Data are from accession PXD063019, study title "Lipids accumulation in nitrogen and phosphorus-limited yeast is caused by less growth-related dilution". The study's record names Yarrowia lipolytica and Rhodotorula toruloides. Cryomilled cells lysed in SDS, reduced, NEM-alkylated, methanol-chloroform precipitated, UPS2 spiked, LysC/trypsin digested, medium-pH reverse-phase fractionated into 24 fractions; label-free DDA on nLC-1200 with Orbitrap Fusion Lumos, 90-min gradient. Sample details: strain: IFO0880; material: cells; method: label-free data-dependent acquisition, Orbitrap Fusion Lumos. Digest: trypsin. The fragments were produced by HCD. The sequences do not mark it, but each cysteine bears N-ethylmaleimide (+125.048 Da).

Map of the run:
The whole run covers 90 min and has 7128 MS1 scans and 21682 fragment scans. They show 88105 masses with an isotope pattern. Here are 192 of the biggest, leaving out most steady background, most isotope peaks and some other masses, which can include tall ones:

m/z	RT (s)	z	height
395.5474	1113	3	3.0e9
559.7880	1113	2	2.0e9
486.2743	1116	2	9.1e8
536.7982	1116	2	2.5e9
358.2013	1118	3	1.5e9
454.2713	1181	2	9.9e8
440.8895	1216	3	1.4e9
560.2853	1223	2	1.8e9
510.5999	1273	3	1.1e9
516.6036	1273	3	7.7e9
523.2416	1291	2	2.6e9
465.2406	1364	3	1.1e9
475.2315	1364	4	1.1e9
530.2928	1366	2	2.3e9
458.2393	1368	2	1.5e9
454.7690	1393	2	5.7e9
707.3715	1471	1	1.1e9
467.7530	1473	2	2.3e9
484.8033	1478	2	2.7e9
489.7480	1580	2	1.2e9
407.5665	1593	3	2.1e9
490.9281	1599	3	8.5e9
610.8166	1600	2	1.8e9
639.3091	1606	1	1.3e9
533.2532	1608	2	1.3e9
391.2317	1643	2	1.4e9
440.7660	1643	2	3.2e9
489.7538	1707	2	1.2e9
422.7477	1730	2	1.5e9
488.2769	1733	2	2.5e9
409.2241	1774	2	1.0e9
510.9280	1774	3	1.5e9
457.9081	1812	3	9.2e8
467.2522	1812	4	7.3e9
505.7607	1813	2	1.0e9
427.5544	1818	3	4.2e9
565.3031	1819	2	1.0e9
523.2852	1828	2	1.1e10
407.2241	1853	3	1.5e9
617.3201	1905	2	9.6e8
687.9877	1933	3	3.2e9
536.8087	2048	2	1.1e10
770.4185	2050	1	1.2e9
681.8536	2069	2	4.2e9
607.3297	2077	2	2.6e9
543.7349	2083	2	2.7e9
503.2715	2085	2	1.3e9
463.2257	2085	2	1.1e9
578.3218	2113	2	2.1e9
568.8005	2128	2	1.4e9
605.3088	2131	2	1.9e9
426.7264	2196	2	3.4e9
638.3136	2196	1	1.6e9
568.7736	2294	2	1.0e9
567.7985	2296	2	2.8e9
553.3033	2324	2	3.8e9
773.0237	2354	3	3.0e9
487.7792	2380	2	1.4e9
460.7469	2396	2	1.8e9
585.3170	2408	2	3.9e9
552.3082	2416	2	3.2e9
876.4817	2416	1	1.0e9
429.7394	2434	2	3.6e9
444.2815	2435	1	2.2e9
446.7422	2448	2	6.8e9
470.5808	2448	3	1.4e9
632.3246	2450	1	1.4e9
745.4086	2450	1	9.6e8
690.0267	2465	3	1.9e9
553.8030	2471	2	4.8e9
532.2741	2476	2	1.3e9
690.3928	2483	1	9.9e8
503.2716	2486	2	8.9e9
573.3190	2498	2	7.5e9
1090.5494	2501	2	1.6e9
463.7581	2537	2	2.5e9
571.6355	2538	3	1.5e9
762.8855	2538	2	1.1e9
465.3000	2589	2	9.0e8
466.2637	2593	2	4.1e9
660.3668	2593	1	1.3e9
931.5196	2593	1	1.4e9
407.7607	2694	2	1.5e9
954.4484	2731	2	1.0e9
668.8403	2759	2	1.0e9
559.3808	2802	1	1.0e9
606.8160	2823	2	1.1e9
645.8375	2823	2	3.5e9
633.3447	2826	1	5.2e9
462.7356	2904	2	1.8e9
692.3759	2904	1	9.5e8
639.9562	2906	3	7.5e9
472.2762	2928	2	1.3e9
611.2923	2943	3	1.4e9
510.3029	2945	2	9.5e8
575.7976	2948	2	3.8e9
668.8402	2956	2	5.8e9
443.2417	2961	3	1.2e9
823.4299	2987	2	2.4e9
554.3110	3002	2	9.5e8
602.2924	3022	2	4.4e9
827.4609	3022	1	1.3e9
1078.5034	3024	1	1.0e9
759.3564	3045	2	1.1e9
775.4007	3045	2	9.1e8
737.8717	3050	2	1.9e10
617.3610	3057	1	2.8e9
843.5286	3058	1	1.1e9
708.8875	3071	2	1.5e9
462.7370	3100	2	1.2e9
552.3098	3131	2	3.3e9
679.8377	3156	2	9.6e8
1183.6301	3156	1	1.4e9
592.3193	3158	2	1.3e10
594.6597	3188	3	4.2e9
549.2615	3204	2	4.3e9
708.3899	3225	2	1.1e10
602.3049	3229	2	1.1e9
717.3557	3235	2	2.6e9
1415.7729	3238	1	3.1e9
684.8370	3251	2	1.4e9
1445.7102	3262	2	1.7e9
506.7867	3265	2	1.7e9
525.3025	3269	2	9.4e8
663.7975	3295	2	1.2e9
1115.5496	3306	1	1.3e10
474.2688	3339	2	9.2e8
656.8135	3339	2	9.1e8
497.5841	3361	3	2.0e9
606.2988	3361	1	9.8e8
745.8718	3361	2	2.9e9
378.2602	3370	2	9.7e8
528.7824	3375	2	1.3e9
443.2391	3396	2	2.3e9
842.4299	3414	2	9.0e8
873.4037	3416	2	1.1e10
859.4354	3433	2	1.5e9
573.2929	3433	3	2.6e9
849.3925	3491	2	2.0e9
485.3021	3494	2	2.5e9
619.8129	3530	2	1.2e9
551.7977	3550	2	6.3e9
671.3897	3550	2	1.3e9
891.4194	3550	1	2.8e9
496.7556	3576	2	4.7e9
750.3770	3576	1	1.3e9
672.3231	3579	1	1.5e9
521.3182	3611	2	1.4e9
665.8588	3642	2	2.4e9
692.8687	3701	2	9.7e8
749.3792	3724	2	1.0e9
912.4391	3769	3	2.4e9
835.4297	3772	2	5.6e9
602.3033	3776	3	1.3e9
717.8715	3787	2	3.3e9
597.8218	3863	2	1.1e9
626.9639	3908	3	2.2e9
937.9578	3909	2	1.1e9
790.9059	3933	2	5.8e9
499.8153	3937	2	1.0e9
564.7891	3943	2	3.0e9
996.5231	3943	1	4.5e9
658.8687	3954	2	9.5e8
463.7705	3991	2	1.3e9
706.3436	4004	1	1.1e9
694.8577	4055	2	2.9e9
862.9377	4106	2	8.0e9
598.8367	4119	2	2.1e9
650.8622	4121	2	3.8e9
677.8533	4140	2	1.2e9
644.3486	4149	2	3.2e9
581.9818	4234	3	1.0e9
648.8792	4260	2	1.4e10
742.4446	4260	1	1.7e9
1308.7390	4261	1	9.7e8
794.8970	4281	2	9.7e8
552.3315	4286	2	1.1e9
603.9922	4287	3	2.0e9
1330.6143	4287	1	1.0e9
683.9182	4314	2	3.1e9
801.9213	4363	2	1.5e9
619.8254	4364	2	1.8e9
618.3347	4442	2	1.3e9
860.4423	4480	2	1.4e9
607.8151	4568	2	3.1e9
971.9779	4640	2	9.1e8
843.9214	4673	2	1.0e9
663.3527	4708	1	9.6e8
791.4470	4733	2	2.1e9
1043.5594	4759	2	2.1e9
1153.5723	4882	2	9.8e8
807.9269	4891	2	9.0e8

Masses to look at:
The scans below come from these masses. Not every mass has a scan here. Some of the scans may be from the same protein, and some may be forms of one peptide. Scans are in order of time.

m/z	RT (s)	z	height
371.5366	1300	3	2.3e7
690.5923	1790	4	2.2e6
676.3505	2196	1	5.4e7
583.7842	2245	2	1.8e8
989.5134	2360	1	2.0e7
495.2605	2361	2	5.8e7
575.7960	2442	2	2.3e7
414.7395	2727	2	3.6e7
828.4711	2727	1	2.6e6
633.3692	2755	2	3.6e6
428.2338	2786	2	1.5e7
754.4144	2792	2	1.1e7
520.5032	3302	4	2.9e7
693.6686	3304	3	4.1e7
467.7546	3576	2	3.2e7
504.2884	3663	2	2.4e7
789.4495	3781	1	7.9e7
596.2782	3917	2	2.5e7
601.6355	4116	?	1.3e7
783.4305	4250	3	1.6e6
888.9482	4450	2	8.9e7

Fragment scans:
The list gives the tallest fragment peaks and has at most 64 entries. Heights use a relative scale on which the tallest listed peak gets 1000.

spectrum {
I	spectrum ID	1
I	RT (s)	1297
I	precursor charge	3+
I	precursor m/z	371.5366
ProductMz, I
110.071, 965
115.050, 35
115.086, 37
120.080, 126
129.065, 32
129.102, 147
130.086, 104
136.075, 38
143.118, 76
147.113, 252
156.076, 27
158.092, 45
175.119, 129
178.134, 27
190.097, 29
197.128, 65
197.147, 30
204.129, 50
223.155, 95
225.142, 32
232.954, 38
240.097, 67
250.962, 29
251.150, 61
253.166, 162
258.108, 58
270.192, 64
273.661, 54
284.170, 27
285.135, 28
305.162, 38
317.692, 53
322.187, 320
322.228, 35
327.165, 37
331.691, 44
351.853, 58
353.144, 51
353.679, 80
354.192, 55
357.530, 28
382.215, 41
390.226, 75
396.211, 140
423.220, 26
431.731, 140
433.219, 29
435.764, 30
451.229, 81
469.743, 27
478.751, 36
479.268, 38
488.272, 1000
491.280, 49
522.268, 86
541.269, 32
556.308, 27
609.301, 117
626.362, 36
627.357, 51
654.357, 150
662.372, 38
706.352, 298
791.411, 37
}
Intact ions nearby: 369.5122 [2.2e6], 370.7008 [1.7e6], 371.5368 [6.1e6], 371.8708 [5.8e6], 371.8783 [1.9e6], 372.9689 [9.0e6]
Interpretation: HLRPSAEFR (prob. 99%)
Matched peaks: 175.119 y1, 322.187 y2, 451.229 y3, 522.268 y4, 609.301 y5, 706.352 y6, 353.679 y6^2, 431.731 y7^2, 488.272 y8^2, 251.150 b2, 204.129 b3^2, 662.372 b6, 331.691 b6^2, 791.411 b7, 396.211 b7^2, 469.743 b8^2, 158.092 y1-17, 305.162 y2-17, 433.219 y3-18, 423.220 y7-17^2, 479.268 y8-18^2, 390.226 b3-17, 223.155 a2, 270.192 int(LR), 110.071 H immonium, 120.080 F immonium

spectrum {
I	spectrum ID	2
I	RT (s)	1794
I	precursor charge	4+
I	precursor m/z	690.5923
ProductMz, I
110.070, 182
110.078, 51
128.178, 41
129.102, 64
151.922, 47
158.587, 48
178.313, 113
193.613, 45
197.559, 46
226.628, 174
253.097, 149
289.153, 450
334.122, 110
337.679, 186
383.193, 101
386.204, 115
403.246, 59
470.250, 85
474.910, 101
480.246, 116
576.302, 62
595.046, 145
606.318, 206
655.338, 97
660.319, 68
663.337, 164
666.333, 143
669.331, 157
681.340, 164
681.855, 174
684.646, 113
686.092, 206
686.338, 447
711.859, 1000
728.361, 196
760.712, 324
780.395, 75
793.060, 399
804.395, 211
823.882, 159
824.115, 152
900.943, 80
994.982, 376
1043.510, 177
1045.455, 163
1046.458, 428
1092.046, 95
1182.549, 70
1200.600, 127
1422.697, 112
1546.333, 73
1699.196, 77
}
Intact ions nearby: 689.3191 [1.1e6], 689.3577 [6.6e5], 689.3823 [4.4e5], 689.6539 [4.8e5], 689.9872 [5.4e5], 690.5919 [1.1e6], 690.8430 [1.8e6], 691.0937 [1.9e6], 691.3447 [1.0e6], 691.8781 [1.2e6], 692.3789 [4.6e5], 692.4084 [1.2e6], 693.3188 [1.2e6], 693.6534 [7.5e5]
Interpretation: PPTSPPPPPASSSHPPISSHNNSTVNR (prob. 90%)
Matched peaks: 576.302 y5, 804.395 y7, 663.337 y12^2, 1422.697 y13, 711.859 y13^2, 474.910 y13^3, 780.395 y14^2, 994.982 y19^2, 1043.510 y20^2, 1092.046 y21^2, 728.361 y21^3, 760.712 y22^3, 793.060 y23^3, 666.333 y26^4, 383.193 b4, 480.246 b5, 1200.600 b13, 669.331 b14^2, 660.319 b14-18^2, 900.943 b19-18^2, 686.092 parent-18^4, 686.338 parent-17^4, 110.070 H immonium

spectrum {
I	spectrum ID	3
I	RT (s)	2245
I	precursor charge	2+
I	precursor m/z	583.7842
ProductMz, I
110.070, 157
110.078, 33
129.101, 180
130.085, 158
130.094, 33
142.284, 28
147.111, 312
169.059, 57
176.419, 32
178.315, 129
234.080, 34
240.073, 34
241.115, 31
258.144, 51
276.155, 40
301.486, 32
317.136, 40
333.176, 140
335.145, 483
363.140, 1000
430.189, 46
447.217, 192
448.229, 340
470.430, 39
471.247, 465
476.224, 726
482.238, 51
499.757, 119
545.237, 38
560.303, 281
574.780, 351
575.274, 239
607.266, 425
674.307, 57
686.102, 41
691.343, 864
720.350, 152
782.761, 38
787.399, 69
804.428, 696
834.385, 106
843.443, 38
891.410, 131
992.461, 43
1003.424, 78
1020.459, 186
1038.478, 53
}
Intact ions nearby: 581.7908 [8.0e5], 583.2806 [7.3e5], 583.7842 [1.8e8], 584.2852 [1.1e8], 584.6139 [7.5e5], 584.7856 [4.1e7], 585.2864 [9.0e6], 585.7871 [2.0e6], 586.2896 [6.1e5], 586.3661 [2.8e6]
Interpretation: AN[Ammonia-loss]GHLMLNGEK (prob. 75%) / something unlisted (prob. 25%)
Matched peaks: 147.111 y1, 276.155 y2, 333.176 y3, 447.217 y4, 560.303 y5, 691.343 y6, 804.428 y7, 471.247 y8^2, 499.757 y9^2, 169.059 b2, 363.140 b4, 476.224 b5, 607.266 b6, 720.350 b7, 834.385 b8, 891.410 b9, 1020.459 b10, 129.101 y1-18, 130.085 y1-17, 258.144 y2-18, 430.189 y4-17, 674.307 y6-17, 787.399 y7-17, 1003.424 b10-17, 335.145 a4, 448.229 a5, 992.461 a10, 574.780 parent-18^2, 575.274 parent-17^2, 110.070 H immonium

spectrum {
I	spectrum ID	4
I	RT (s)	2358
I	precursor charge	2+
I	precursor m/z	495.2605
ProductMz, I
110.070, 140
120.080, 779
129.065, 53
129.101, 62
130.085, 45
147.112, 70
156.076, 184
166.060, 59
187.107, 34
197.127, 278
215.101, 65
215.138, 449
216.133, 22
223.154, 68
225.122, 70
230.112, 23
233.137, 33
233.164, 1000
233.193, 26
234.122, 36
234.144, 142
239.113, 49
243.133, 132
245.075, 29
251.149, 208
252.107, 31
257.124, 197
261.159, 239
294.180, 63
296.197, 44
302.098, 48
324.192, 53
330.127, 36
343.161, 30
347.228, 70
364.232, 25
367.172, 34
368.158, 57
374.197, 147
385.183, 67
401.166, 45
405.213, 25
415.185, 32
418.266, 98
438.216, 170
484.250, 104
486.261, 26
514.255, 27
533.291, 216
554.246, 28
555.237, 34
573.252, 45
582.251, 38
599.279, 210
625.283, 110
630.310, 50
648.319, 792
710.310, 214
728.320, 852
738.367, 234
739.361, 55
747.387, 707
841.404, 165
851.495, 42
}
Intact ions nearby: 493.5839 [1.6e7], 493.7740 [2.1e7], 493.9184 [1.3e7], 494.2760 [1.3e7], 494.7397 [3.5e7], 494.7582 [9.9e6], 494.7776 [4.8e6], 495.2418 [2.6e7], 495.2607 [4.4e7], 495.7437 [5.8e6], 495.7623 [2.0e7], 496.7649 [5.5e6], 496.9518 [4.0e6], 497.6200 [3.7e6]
Interpretation: EIVDDALSK (prob. 99%)
Matched peaks: 147.112 y1, 234.144 y2, 347.228 y3, 418.266 y4, 533.291 y5, 648.319 y6, 747.387 y7, 374.197 y7^2, 243.133 b2, 129.101 y1-18, 130.085 y1-17, 216.133 y2-18, 630.310 y6-18, 225.122 b2-18, 324.192 b3-18, 554.246 b5-18, 625.283 b6-18, 738.367 b7-18, 215.138 a2, 302.098 int(DDA), 330.127 int(VDD), 401.166 int(VDDA)

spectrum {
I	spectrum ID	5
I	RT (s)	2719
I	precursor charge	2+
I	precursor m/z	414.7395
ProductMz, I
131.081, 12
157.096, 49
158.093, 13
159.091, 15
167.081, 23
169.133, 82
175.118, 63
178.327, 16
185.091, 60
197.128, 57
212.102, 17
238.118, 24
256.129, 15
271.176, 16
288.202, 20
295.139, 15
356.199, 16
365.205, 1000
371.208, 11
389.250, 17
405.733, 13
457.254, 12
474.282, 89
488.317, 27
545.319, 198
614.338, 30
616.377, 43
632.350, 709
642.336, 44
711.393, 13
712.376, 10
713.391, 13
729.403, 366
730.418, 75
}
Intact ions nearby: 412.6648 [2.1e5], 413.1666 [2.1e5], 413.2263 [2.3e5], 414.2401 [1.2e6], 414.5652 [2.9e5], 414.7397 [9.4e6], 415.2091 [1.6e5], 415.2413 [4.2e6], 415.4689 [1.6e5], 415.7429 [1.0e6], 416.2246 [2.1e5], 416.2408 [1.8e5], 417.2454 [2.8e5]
Interpretation: VPSAWLR (prob. 99%)
Matched peaks: 175.118 y1, 288.202 y2, 474.282 y3, 545.319 y4, 632.350 y5, 729.403 y6, 365.205 y6^2, 197.128 b2, 158.093 y1-17, 271.176 y2-17, 457.254 y3-17, 614.338 y5-18, 711.393 y6-18, 712.376 y6-17, 356.199 y6-18^2, 169.133 a2, 405.733 parent-18^2, 157.096 int(PS-28), 167.081 int(PS-18), 185.091 int(PS), 238.118 int(PSA-18), 256.129 int(PSA), 371.208 int(AWL), 159.091 W immonium

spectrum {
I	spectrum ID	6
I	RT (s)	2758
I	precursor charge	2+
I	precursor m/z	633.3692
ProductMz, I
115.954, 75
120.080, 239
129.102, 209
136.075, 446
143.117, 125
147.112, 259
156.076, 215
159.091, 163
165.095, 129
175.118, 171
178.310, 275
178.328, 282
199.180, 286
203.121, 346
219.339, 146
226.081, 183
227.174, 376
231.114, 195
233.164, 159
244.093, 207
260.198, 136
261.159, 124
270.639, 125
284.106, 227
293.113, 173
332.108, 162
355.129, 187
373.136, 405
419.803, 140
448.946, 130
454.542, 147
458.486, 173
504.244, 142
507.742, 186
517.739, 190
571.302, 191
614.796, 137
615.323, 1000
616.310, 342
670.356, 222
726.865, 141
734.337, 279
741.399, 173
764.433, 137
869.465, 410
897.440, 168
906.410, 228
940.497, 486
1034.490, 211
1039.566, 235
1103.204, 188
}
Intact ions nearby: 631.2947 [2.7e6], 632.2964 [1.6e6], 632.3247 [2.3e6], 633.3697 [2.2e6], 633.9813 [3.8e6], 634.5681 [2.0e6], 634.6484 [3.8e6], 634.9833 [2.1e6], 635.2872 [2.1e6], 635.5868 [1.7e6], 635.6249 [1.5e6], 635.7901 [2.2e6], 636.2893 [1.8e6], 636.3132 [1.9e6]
Interpretation: LLVAGAAVNNPAR (prob. 99%)
Matched peaks: 175.118 y1, 571.302 y5, 670.356 y6, 741.399 y7, 869.465 y9, 940.497 y10, 1039.566 y11, 227.174 b2, 199.180 a2

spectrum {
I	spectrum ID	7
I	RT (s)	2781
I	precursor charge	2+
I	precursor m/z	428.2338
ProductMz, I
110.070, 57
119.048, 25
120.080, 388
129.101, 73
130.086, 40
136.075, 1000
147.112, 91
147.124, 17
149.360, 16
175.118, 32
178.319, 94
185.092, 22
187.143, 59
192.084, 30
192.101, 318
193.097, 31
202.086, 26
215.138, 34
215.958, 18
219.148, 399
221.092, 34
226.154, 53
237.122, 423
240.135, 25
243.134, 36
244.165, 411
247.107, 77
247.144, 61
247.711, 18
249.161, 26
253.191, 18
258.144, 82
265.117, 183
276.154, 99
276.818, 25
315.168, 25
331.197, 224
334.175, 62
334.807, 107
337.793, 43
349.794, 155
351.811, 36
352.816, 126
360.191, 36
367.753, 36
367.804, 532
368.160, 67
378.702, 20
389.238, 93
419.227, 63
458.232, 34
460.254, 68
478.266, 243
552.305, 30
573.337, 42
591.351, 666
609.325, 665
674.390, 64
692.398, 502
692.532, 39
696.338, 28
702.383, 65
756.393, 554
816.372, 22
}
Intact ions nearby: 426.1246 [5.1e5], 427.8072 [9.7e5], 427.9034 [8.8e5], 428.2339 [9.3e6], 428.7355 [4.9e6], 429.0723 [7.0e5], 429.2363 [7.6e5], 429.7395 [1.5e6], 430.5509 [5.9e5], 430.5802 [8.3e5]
Interpretation: YTIFSPK (prob. 99%)
Matched peaks: 147.112 y1, 244.165 y2, 331.197 y3, 478.266 y4, 591.351 y5, 692.398 y6, 265.117 b2, 129.101 y1-18, 130.086 y1-17, 226.154 y2-18, 460.254 y4-18, 573.337 y5-18, 674.390 y6-18, 247.107 b2-18, 360.191 b3-18, 237.122 a2, 419.227 parent-18^2, 185.092 int(SP), 187.143 int(TI-28), 215.138 int(TI), 120.080 F immonium, 136.075 Y immonium

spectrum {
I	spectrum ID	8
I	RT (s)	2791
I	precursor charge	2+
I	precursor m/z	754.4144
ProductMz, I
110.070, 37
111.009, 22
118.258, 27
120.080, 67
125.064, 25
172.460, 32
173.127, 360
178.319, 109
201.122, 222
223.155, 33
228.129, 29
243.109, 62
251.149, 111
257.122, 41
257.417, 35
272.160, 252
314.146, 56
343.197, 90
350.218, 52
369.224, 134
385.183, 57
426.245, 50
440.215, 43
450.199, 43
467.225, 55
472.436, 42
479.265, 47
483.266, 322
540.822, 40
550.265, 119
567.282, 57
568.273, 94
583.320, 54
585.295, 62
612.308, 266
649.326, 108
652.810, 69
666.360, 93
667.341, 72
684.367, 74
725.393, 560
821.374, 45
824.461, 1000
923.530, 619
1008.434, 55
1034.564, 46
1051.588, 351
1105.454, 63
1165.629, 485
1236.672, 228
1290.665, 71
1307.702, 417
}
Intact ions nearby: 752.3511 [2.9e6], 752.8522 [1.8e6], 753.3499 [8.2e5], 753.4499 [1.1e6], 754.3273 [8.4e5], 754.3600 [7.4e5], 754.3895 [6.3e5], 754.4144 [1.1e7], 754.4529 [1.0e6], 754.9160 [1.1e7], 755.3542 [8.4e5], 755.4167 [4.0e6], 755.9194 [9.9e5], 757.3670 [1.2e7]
Interpretation: TVAANQVVLEGGPPR (prob. 99%)
Matched peaks: 369.224 y3, 426.245 y4, 483.266 y5, 612.308 y6, 725.393 y7, 824.461 y8, 923.530 y9, 1051.588 y10, 1165.629 y11, 583.320 y11^2, 1307.702 y13, 201.122 b2, 272.160 b3, 343.197 b4, 585.295 b6, 684.367 b7, 1034.564 y10-17, 440.215 b5-17, 567.282 b6-18, 568.273 b6-17, 666.360 b7-18, 667.341 b7-17, 173.127 a2, 243.109 int(NQ), 257.122 int(AAN), 314.146 int(ANQ), 385.183 int(AANQ)

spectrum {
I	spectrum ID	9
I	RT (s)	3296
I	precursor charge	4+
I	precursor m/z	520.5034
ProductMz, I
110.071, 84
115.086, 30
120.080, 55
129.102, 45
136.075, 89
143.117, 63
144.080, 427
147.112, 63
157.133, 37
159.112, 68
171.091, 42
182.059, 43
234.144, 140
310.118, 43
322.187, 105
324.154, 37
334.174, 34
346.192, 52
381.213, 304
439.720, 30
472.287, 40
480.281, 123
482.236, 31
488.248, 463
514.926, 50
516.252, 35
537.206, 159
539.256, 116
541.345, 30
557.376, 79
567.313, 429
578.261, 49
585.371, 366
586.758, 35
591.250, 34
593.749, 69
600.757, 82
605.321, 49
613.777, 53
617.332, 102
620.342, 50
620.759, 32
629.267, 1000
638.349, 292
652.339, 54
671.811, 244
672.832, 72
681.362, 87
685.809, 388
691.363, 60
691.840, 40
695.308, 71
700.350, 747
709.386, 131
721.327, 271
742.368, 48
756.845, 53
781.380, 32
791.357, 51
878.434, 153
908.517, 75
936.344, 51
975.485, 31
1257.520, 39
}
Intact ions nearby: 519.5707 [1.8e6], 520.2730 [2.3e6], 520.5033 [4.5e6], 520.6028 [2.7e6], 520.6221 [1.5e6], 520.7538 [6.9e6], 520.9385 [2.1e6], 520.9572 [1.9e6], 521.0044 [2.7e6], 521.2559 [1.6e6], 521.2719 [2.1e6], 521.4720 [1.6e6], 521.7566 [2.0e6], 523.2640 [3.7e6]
Interpretation: AIHYANDHDYGLAASVFSK (prob. 99%)
Matched peaks: 147.112 y1, 234.144 y2, 381.213 y3, 480.281 y4, 567.313 y5, 638.349 y6, 709.386 y7, 322.187 b3, 600.757 b10^2, 1257.520 b11, 629.267 b11^2, 685.809 b12^2, 721.327 b13^2, 756.845 b14^2, 129.102 y1-18, 620.342 y6-18, 346.192 y7-18^2, 620.759 b11-17^2, 791.357 b15-18^2, 157.133 a2, 334.174 int(YGL), 110.071 H immonium, 120.080 F immonium, 136.075 Y immonium

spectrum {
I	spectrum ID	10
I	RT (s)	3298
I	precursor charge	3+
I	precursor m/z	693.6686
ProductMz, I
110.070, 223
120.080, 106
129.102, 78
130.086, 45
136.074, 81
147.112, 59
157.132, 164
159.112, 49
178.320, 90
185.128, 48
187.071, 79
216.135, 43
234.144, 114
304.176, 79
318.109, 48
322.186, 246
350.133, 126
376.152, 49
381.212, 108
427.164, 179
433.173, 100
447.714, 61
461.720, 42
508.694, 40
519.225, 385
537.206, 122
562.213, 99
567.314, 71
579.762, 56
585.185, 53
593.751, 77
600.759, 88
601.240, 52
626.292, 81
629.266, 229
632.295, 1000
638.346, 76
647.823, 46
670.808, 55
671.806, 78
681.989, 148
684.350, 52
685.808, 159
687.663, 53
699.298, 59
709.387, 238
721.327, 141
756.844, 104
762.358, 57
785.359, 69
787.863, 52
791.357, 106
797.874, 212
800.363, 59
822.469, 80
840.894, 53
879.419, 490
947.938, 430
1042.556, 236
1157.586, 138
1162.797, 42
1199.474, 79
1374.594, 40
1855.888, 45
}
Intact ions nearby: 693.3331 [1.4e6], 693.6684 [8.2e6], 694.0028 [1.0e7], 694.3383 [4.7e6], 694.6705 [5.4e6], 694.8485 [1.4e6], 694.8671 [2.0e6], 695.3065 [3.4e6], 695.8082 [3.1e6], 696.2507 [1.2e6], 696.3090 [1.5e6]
The same neutral mass as scan 9, in a different charge state and at about the same time. The peaks in common include that scan's b13^2, b14^2, y1, y2, y3, y5, y6 and y7.
Interpretation: AIHYANDHDYGLAASVFSK (prob. 99%)
Matched peaks: 147.112 y1, 234.144 y2, 381.212 y3, 567.314 y5, 638.346 y6, 709.387 y7, 822.469 y8, 1042.556 y10, 1157.586 y11, 647.823 y12^2, 762.358 y14^2, 797.874 y15^2, 947.938 y17^2, 632.295 y17^3, 185.128 b2, 322.186 b3, 785.359 b7, 519.225 b9^2, 600.759 b10^2, 629.266 b11^2, 685.808 b12^2, 721.327 b13^2, 756.844 b14^2, 800.363 b15^2, 129.102 y1-18, 130.086 y1-17, 216.135 y2-18, 304.176 b3-18, 791.357 b15-18^2, 840.894 b16-18^2, 157.132 a2, 687.663 parent-18^3, 110.070 H immonium, 120.080 F immonium, 136.074 Y immonium

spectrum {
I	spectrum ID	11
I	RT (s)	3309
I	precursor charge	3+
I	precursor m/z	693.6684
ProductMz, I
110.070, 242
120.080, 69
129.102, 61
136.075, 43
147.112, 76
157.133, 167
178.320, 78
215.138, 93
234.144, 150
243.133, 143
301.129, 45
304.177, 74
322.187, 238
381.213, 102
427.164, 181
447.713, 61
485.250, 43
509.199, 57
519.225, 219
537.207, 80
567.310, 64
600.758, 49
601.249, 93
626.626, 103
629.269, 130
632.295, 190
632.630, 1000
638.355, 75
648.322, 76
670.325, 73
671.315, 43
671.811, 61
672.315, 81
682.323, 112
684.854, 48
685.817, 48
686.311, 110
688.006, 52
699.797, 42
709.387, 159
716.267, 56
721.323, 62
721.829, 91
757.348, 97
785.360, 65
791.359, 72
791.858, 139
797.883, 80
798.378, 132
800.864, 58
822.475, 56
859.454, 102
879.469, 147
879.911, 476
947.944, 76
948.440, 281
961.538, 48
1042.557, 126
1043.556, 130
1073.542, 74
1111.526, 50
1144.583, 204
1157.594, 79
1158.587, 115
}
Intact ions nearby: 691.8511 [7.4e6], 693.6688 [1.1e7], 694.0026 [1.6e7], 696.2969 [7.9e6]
The same precursor as scan 10 and at about the same time. The peaks in common include scan 10's y6, y7, y8, y10, y11, y15^2, y17^2 and y17^3.
Interpretation: AIHYANDHDYGLAASVFSK (prob. 99%)
Matched peaks: 147.112 y1, 234.144 y2, 381.213 y3, 567.310 y5, 638.355 y6, 709.387 y7, 822.475 y8, 1042.557 y10, 1157.594 y11, 797.883 y15^2, 947.944 y17^2, 632.295 y17^3, 322.187 b3, 485.250 b4, 243.133 b4^2, 670.325 b6, 785.360 b7, 519.225 b9^2, 600.758 b10^2, 629.269 b11^2, 685.817 b12^2, 721.323 b13^2, 129.102 y1-18, 304.177 b3-18, 791.359 b15-18^2, 791.858 b15-17^2, 157.133 a2, 688.006 parent-17^3, 110.070 H immonium, 120.080 F immonium, 136.075 Y immonium, 721.829 b13^2 isotope, 798.378 y15^2 isotope, 1043.556 y10 isotope

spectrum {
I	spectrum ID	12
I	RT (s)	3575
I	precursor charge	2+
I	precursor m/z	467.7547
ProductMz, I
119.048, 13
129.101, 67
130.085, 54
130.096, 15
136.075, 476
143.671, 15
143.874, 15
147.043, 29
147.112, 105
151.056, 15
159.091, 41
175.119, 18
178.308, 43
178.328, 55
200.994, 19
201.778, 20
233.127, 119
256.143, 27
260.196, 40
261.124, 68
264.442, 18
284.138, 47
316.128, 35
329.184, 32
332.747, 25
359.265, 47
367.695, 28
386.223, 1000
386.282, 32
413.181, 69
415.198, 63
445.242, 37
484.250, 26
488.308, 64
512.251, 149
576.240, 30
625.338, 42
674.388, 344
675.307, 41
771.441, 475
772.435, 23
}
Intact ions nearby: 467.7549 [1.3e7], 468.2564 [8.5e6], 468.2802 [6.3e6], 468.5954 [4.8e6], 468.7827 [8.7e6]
Interpretation: YPWEVIK (prob. 99%)
Matched peaks: 147.112 y1, 260.196 y2, 359.265 y3, 488.308 y4, 674.388 y5, 771.441 y6, 386.223 y6^2, 261.124 b2, 576.240 b4, 675.307 b5, 129.101 y1-18, 130.085 y1-17, 329.184 y5-17^2, 233.127 a2, 256.143 int(PW-28), 284.138 int(PW), 316.128 int(WE), 413.181 int(PWE), 415.198 int(WEV), 512.251 int(PWEV), 625.338 int(PWEVI), 136.075 Y immonium, 159.091 W immonium

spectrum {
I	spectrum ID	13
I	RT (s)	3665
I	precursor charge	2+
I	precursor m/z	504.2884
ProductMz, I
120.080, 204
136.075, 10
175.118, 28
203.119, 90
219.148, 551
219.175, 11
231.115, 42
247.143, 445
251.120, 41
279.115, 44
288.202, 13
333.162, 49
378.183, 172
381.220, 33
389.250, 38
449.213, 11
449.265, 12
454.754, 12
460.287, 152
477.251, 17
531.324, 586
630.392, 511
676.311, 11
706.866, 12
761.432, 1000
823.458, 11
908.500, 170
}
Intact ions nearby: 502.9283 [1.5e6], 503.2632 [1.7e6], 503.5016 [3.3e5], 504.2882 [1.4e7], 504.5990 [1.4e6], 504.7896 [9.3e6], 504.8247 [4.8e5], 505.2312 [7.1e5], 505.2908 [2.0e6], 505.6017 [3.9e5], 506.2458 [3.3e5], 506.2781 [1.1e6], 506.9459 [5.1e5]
Interpretation: VFMVAATLR (prob. 99%)
Matched peaks: 175.118 y1, 288.202 y2, 389.250 y3, 460.287 y4, 531.324 y5, 630.392 y6, 761.432 y7, 381.220 y7^2, 908.500 y8, 454.754 y8^2, 247.143 b2, 378.183 b3, 477.251 b4, 219.148 a2, 203.119 int(MV-28), 231.115 int(MV), 251.120 int(FM-28), 279.115 int(FM), 120.080 F immonium

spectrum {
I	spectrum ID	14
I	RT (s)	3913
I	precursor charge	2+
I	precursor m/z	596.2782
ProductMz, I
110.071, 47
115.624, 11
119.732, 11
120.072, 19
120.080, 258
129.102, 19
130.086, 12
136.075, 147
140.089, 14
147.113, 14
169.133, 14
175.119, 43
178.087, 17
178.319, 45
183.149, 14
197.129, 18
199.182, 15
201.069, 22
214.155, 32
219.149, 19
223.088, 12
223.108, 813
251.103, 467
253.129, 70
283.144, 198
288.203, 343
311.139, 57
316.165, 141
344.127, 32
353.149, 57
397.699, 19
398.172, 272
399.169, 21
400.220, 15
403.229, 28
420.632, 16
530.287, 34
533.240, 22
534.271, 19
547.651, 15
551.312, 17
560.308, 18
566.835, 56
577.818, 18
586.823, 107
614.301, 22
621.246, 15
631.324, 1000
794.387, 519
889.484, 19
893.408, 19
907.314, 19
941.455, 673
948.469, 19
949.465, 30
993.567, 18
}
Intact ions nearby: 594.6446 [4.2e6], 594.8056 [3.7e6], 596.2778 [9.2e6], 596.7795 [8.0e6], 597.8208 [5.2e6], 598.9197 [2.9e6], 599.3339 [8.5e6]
Interpretation: SYFYPMDIR (prob. 99%)
Matched peaks: 175.119 y1, 288.203 y2, 403.229 y3, 534.271 y4, 631.324 y5, 316.165 y5^2, 794.387 y6, 397.699 y6^2, 941.455 y7, 251.103 b2, 398.172 b3, 614.301 y5-17, 223.108 a2, 283.144 int(YF-28), 311.139 int(YF), 344.127 int(PMD), 120.080 F immonium, 136.075 Y immonium

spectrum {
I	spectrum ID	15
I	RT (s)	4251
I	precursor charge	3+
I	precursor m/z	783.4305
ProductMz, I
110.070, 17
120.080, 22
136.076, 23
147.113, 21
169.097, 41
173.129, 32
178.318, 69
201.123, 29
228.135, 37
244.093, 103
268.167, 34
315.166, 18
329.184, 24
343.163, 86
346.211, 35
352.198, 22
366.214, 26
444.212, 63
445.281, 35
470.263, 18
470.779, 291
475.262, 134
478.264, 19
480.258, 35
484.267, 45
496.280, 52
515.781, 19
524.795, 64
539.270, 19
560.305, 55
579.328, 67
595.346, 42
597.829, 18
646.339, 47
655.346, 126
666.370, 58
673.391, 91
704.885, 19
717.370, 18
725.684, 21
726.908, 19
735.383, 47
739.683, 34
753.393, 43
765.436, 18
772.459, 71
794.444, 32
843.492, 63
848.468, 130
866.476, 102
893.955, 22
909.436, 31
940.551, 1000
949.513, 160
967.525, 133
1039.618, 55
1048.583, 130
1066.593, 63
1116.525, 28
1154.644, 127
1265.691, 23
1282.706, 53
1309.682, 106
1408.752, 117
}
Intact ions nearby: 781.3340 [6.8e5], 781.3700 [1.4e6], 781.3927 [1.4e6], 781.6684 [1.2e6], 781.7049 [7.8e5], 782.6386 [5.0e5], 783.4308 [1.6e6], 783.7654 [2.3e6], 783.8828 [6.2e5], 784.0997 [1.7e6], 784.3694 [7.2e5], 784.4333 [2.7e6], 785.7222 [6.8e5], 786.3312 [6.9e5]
Interpretation: TLHQVSSITVQDVPAVIDVAQK (prob. 99%)
Matched peaks: 147.113 y1, 346.211 y3, 445.281 y4, 560.305 y5, 673.391 y6, 772.459 y7, 843.492 y8, 940.551 y9, 470.779 y9^2, 1039.618 y10, 1154.644 y11, 1282.706 y12, 666.370 y19^3, 352.198 b3, 480.258 b4, 579.328 b5, 753.393 b7, 866.476 b8, 967.525 b9, 484.267 b9^2, 1066.593 b10, 597.829 b11^2, 1309.682 b12, 655.346 b12^2, 1408.752 b13, 704.885 b13^2, 329.184 y3-17, 1265.691 y12-17, 735.383 b7-18, 848.468 b8-18, 949.513 b9-18, 475.262 b9-18^2, 1048.583 b10-18, 524.795 b10-18^2, 646.339 b12-18^2, 169.097 int(PA), 173.129 int(SI-28), 201.123 int(SI), 228.135 int(QV), 244.093 int(QD), 268.167 int(VPA), 315.166 int(QVS), 343.163 int(VQD), 444.212 int(TVQD), 496.280 int(PAVID), 595.346 int(PAVIDV), 110.070 H immonium

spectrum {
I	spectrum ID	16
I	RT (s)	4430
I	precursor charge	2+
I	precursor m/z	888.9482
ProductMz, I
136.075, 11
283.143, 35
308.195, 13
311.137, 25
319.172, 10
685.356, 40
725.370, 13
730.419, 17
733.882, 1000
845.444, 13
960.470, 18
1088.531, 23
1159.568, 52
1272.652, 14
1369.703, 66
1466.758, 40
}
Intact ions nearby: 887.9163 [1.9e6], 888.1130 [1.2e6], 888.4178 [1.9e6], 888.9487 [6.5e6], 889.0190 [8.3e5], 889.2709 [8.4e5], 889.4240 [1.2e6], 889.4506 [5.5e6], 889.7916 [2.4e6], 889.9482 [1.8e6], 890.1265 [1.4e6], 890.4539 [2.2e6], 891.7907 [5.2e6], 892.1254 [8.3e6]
Interpretation: YFPPIAQDDLNALGSR (prob. 99%)
Matched peaks: 319.172 y3, 730.419 y7, 845.444 y8, 960.470 y9, 1088.531 y10, 1159.568 y11, 1272.652 y12, 1369.703 y13, 685.356 y13^2, 1466.758 y14, 733.882 y14^2, 311.137 b2, 725.370 y14-17^2, 283.143 a2, 308.195 int(PPI), 136.075 Y immonium

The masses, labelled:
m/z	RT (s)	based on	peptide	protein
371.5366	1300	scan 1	HLRPSAEFR	Beta-lactamase/transpeptidase-like protein (A0A2T0AE53)
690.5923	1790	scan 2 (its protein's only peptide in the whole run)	PPTSPPPPPASSSHPPISSHNNSTVNR	FGENESH: predicted gene_9.364 protein (A0A0K3CKD7) (rests on one peptide)
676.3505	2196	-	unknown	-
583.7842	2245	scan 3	AN[Ammonia-loss]GHLMLNGEK (uncertain)	leucine--tRNA ligase (A0A0K3CMW6), if the peptide is right
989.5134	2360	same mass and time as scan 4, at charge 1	EIVDDALSK	Aldehyde dehydrogenase (A0A0K3C834)
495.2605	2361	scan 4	EIVDDALSK	Aldehyde dehydrogenase (A0A0K3C834)
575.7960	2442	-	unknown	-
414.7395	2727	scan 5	VPSAWLR	Mmc1 C-terminal domain-containing protein (A0A0K3CCG0)
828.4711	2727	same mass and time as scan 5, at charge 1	VPSAWLR	Mmc1 C-terminal domain-containing protein (A0A0K3CCG0)
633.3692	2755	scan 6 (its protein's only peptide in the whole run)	LLVAGAAVNNPAR	Uncharacterized protein (A0A2S9ZY88) (rests on one peptide)
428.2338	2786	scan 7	YTIFSPK	leucine--tRNA ligase (A0A0K3CMW6)
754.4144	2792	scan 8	TVAANQVVLEGGPPR	Beta-lactamase/transpeptidase-like protein (A0A2T0AE53)
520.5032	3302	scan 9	AIHYANDHDYGLAASVFSK	Aldehyde dehydrogenase (A0A0K3C834)
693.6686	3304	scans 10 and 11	AIHYANDHDYGLAASVFSK	Aldehyde dehydrogenase (A0A0K3C834)
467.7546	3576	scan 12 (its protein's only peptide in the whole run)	YPWEVIK	Medium-chain specific acyl-CoA dehydrogenase, mitochondrial (A0A2T0AGM9) (rests on one peptide)
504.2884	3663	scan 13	VFMVAATLR	leucine--tRNA ligase (A0A0K3CMW6)
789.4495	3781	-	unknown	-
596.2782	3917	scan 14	SYFYPMDIR	leucine--tRNA ligase (A0A0K3CMW6)
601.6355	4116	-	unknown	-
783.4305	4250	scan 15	TLHQVSSITVQDVPAVIDVAQK	Aldehyde dehydrogenase (A0A0K3C834)
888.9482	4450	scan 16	YFPPIAQDDLNALGSR	leucine--tRNA ligase (A0A0K3CMW6)

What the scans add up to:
- Scans 1 and 8: 2 peptides of Beta-lactamase/transpeptidase-like protein (AAT19DRAFT_13295, A0A2T0AE53). These scans cover residues 13-27 and 169-177 of its 586 residues.
- Scans 4, 9, 10, 11 and 15: 3 peptides of Aldehyde dehydrogenase (FGENESH: predicted gene_3.181, A0A0K3C834). These scans cover residues 44-65, 349-357 and 408-426 of its 497 residues.
- Scans 7, 13, 14 and 16: 4 peptides of leucine--tRNA ligase (FGENESH: predicted gene_12.68, A0A0K3CMW6). These scans cover residues 225-240, 279-285, 332-340 and 710-718 of its 1120 residues. Scan 3 may belong here too.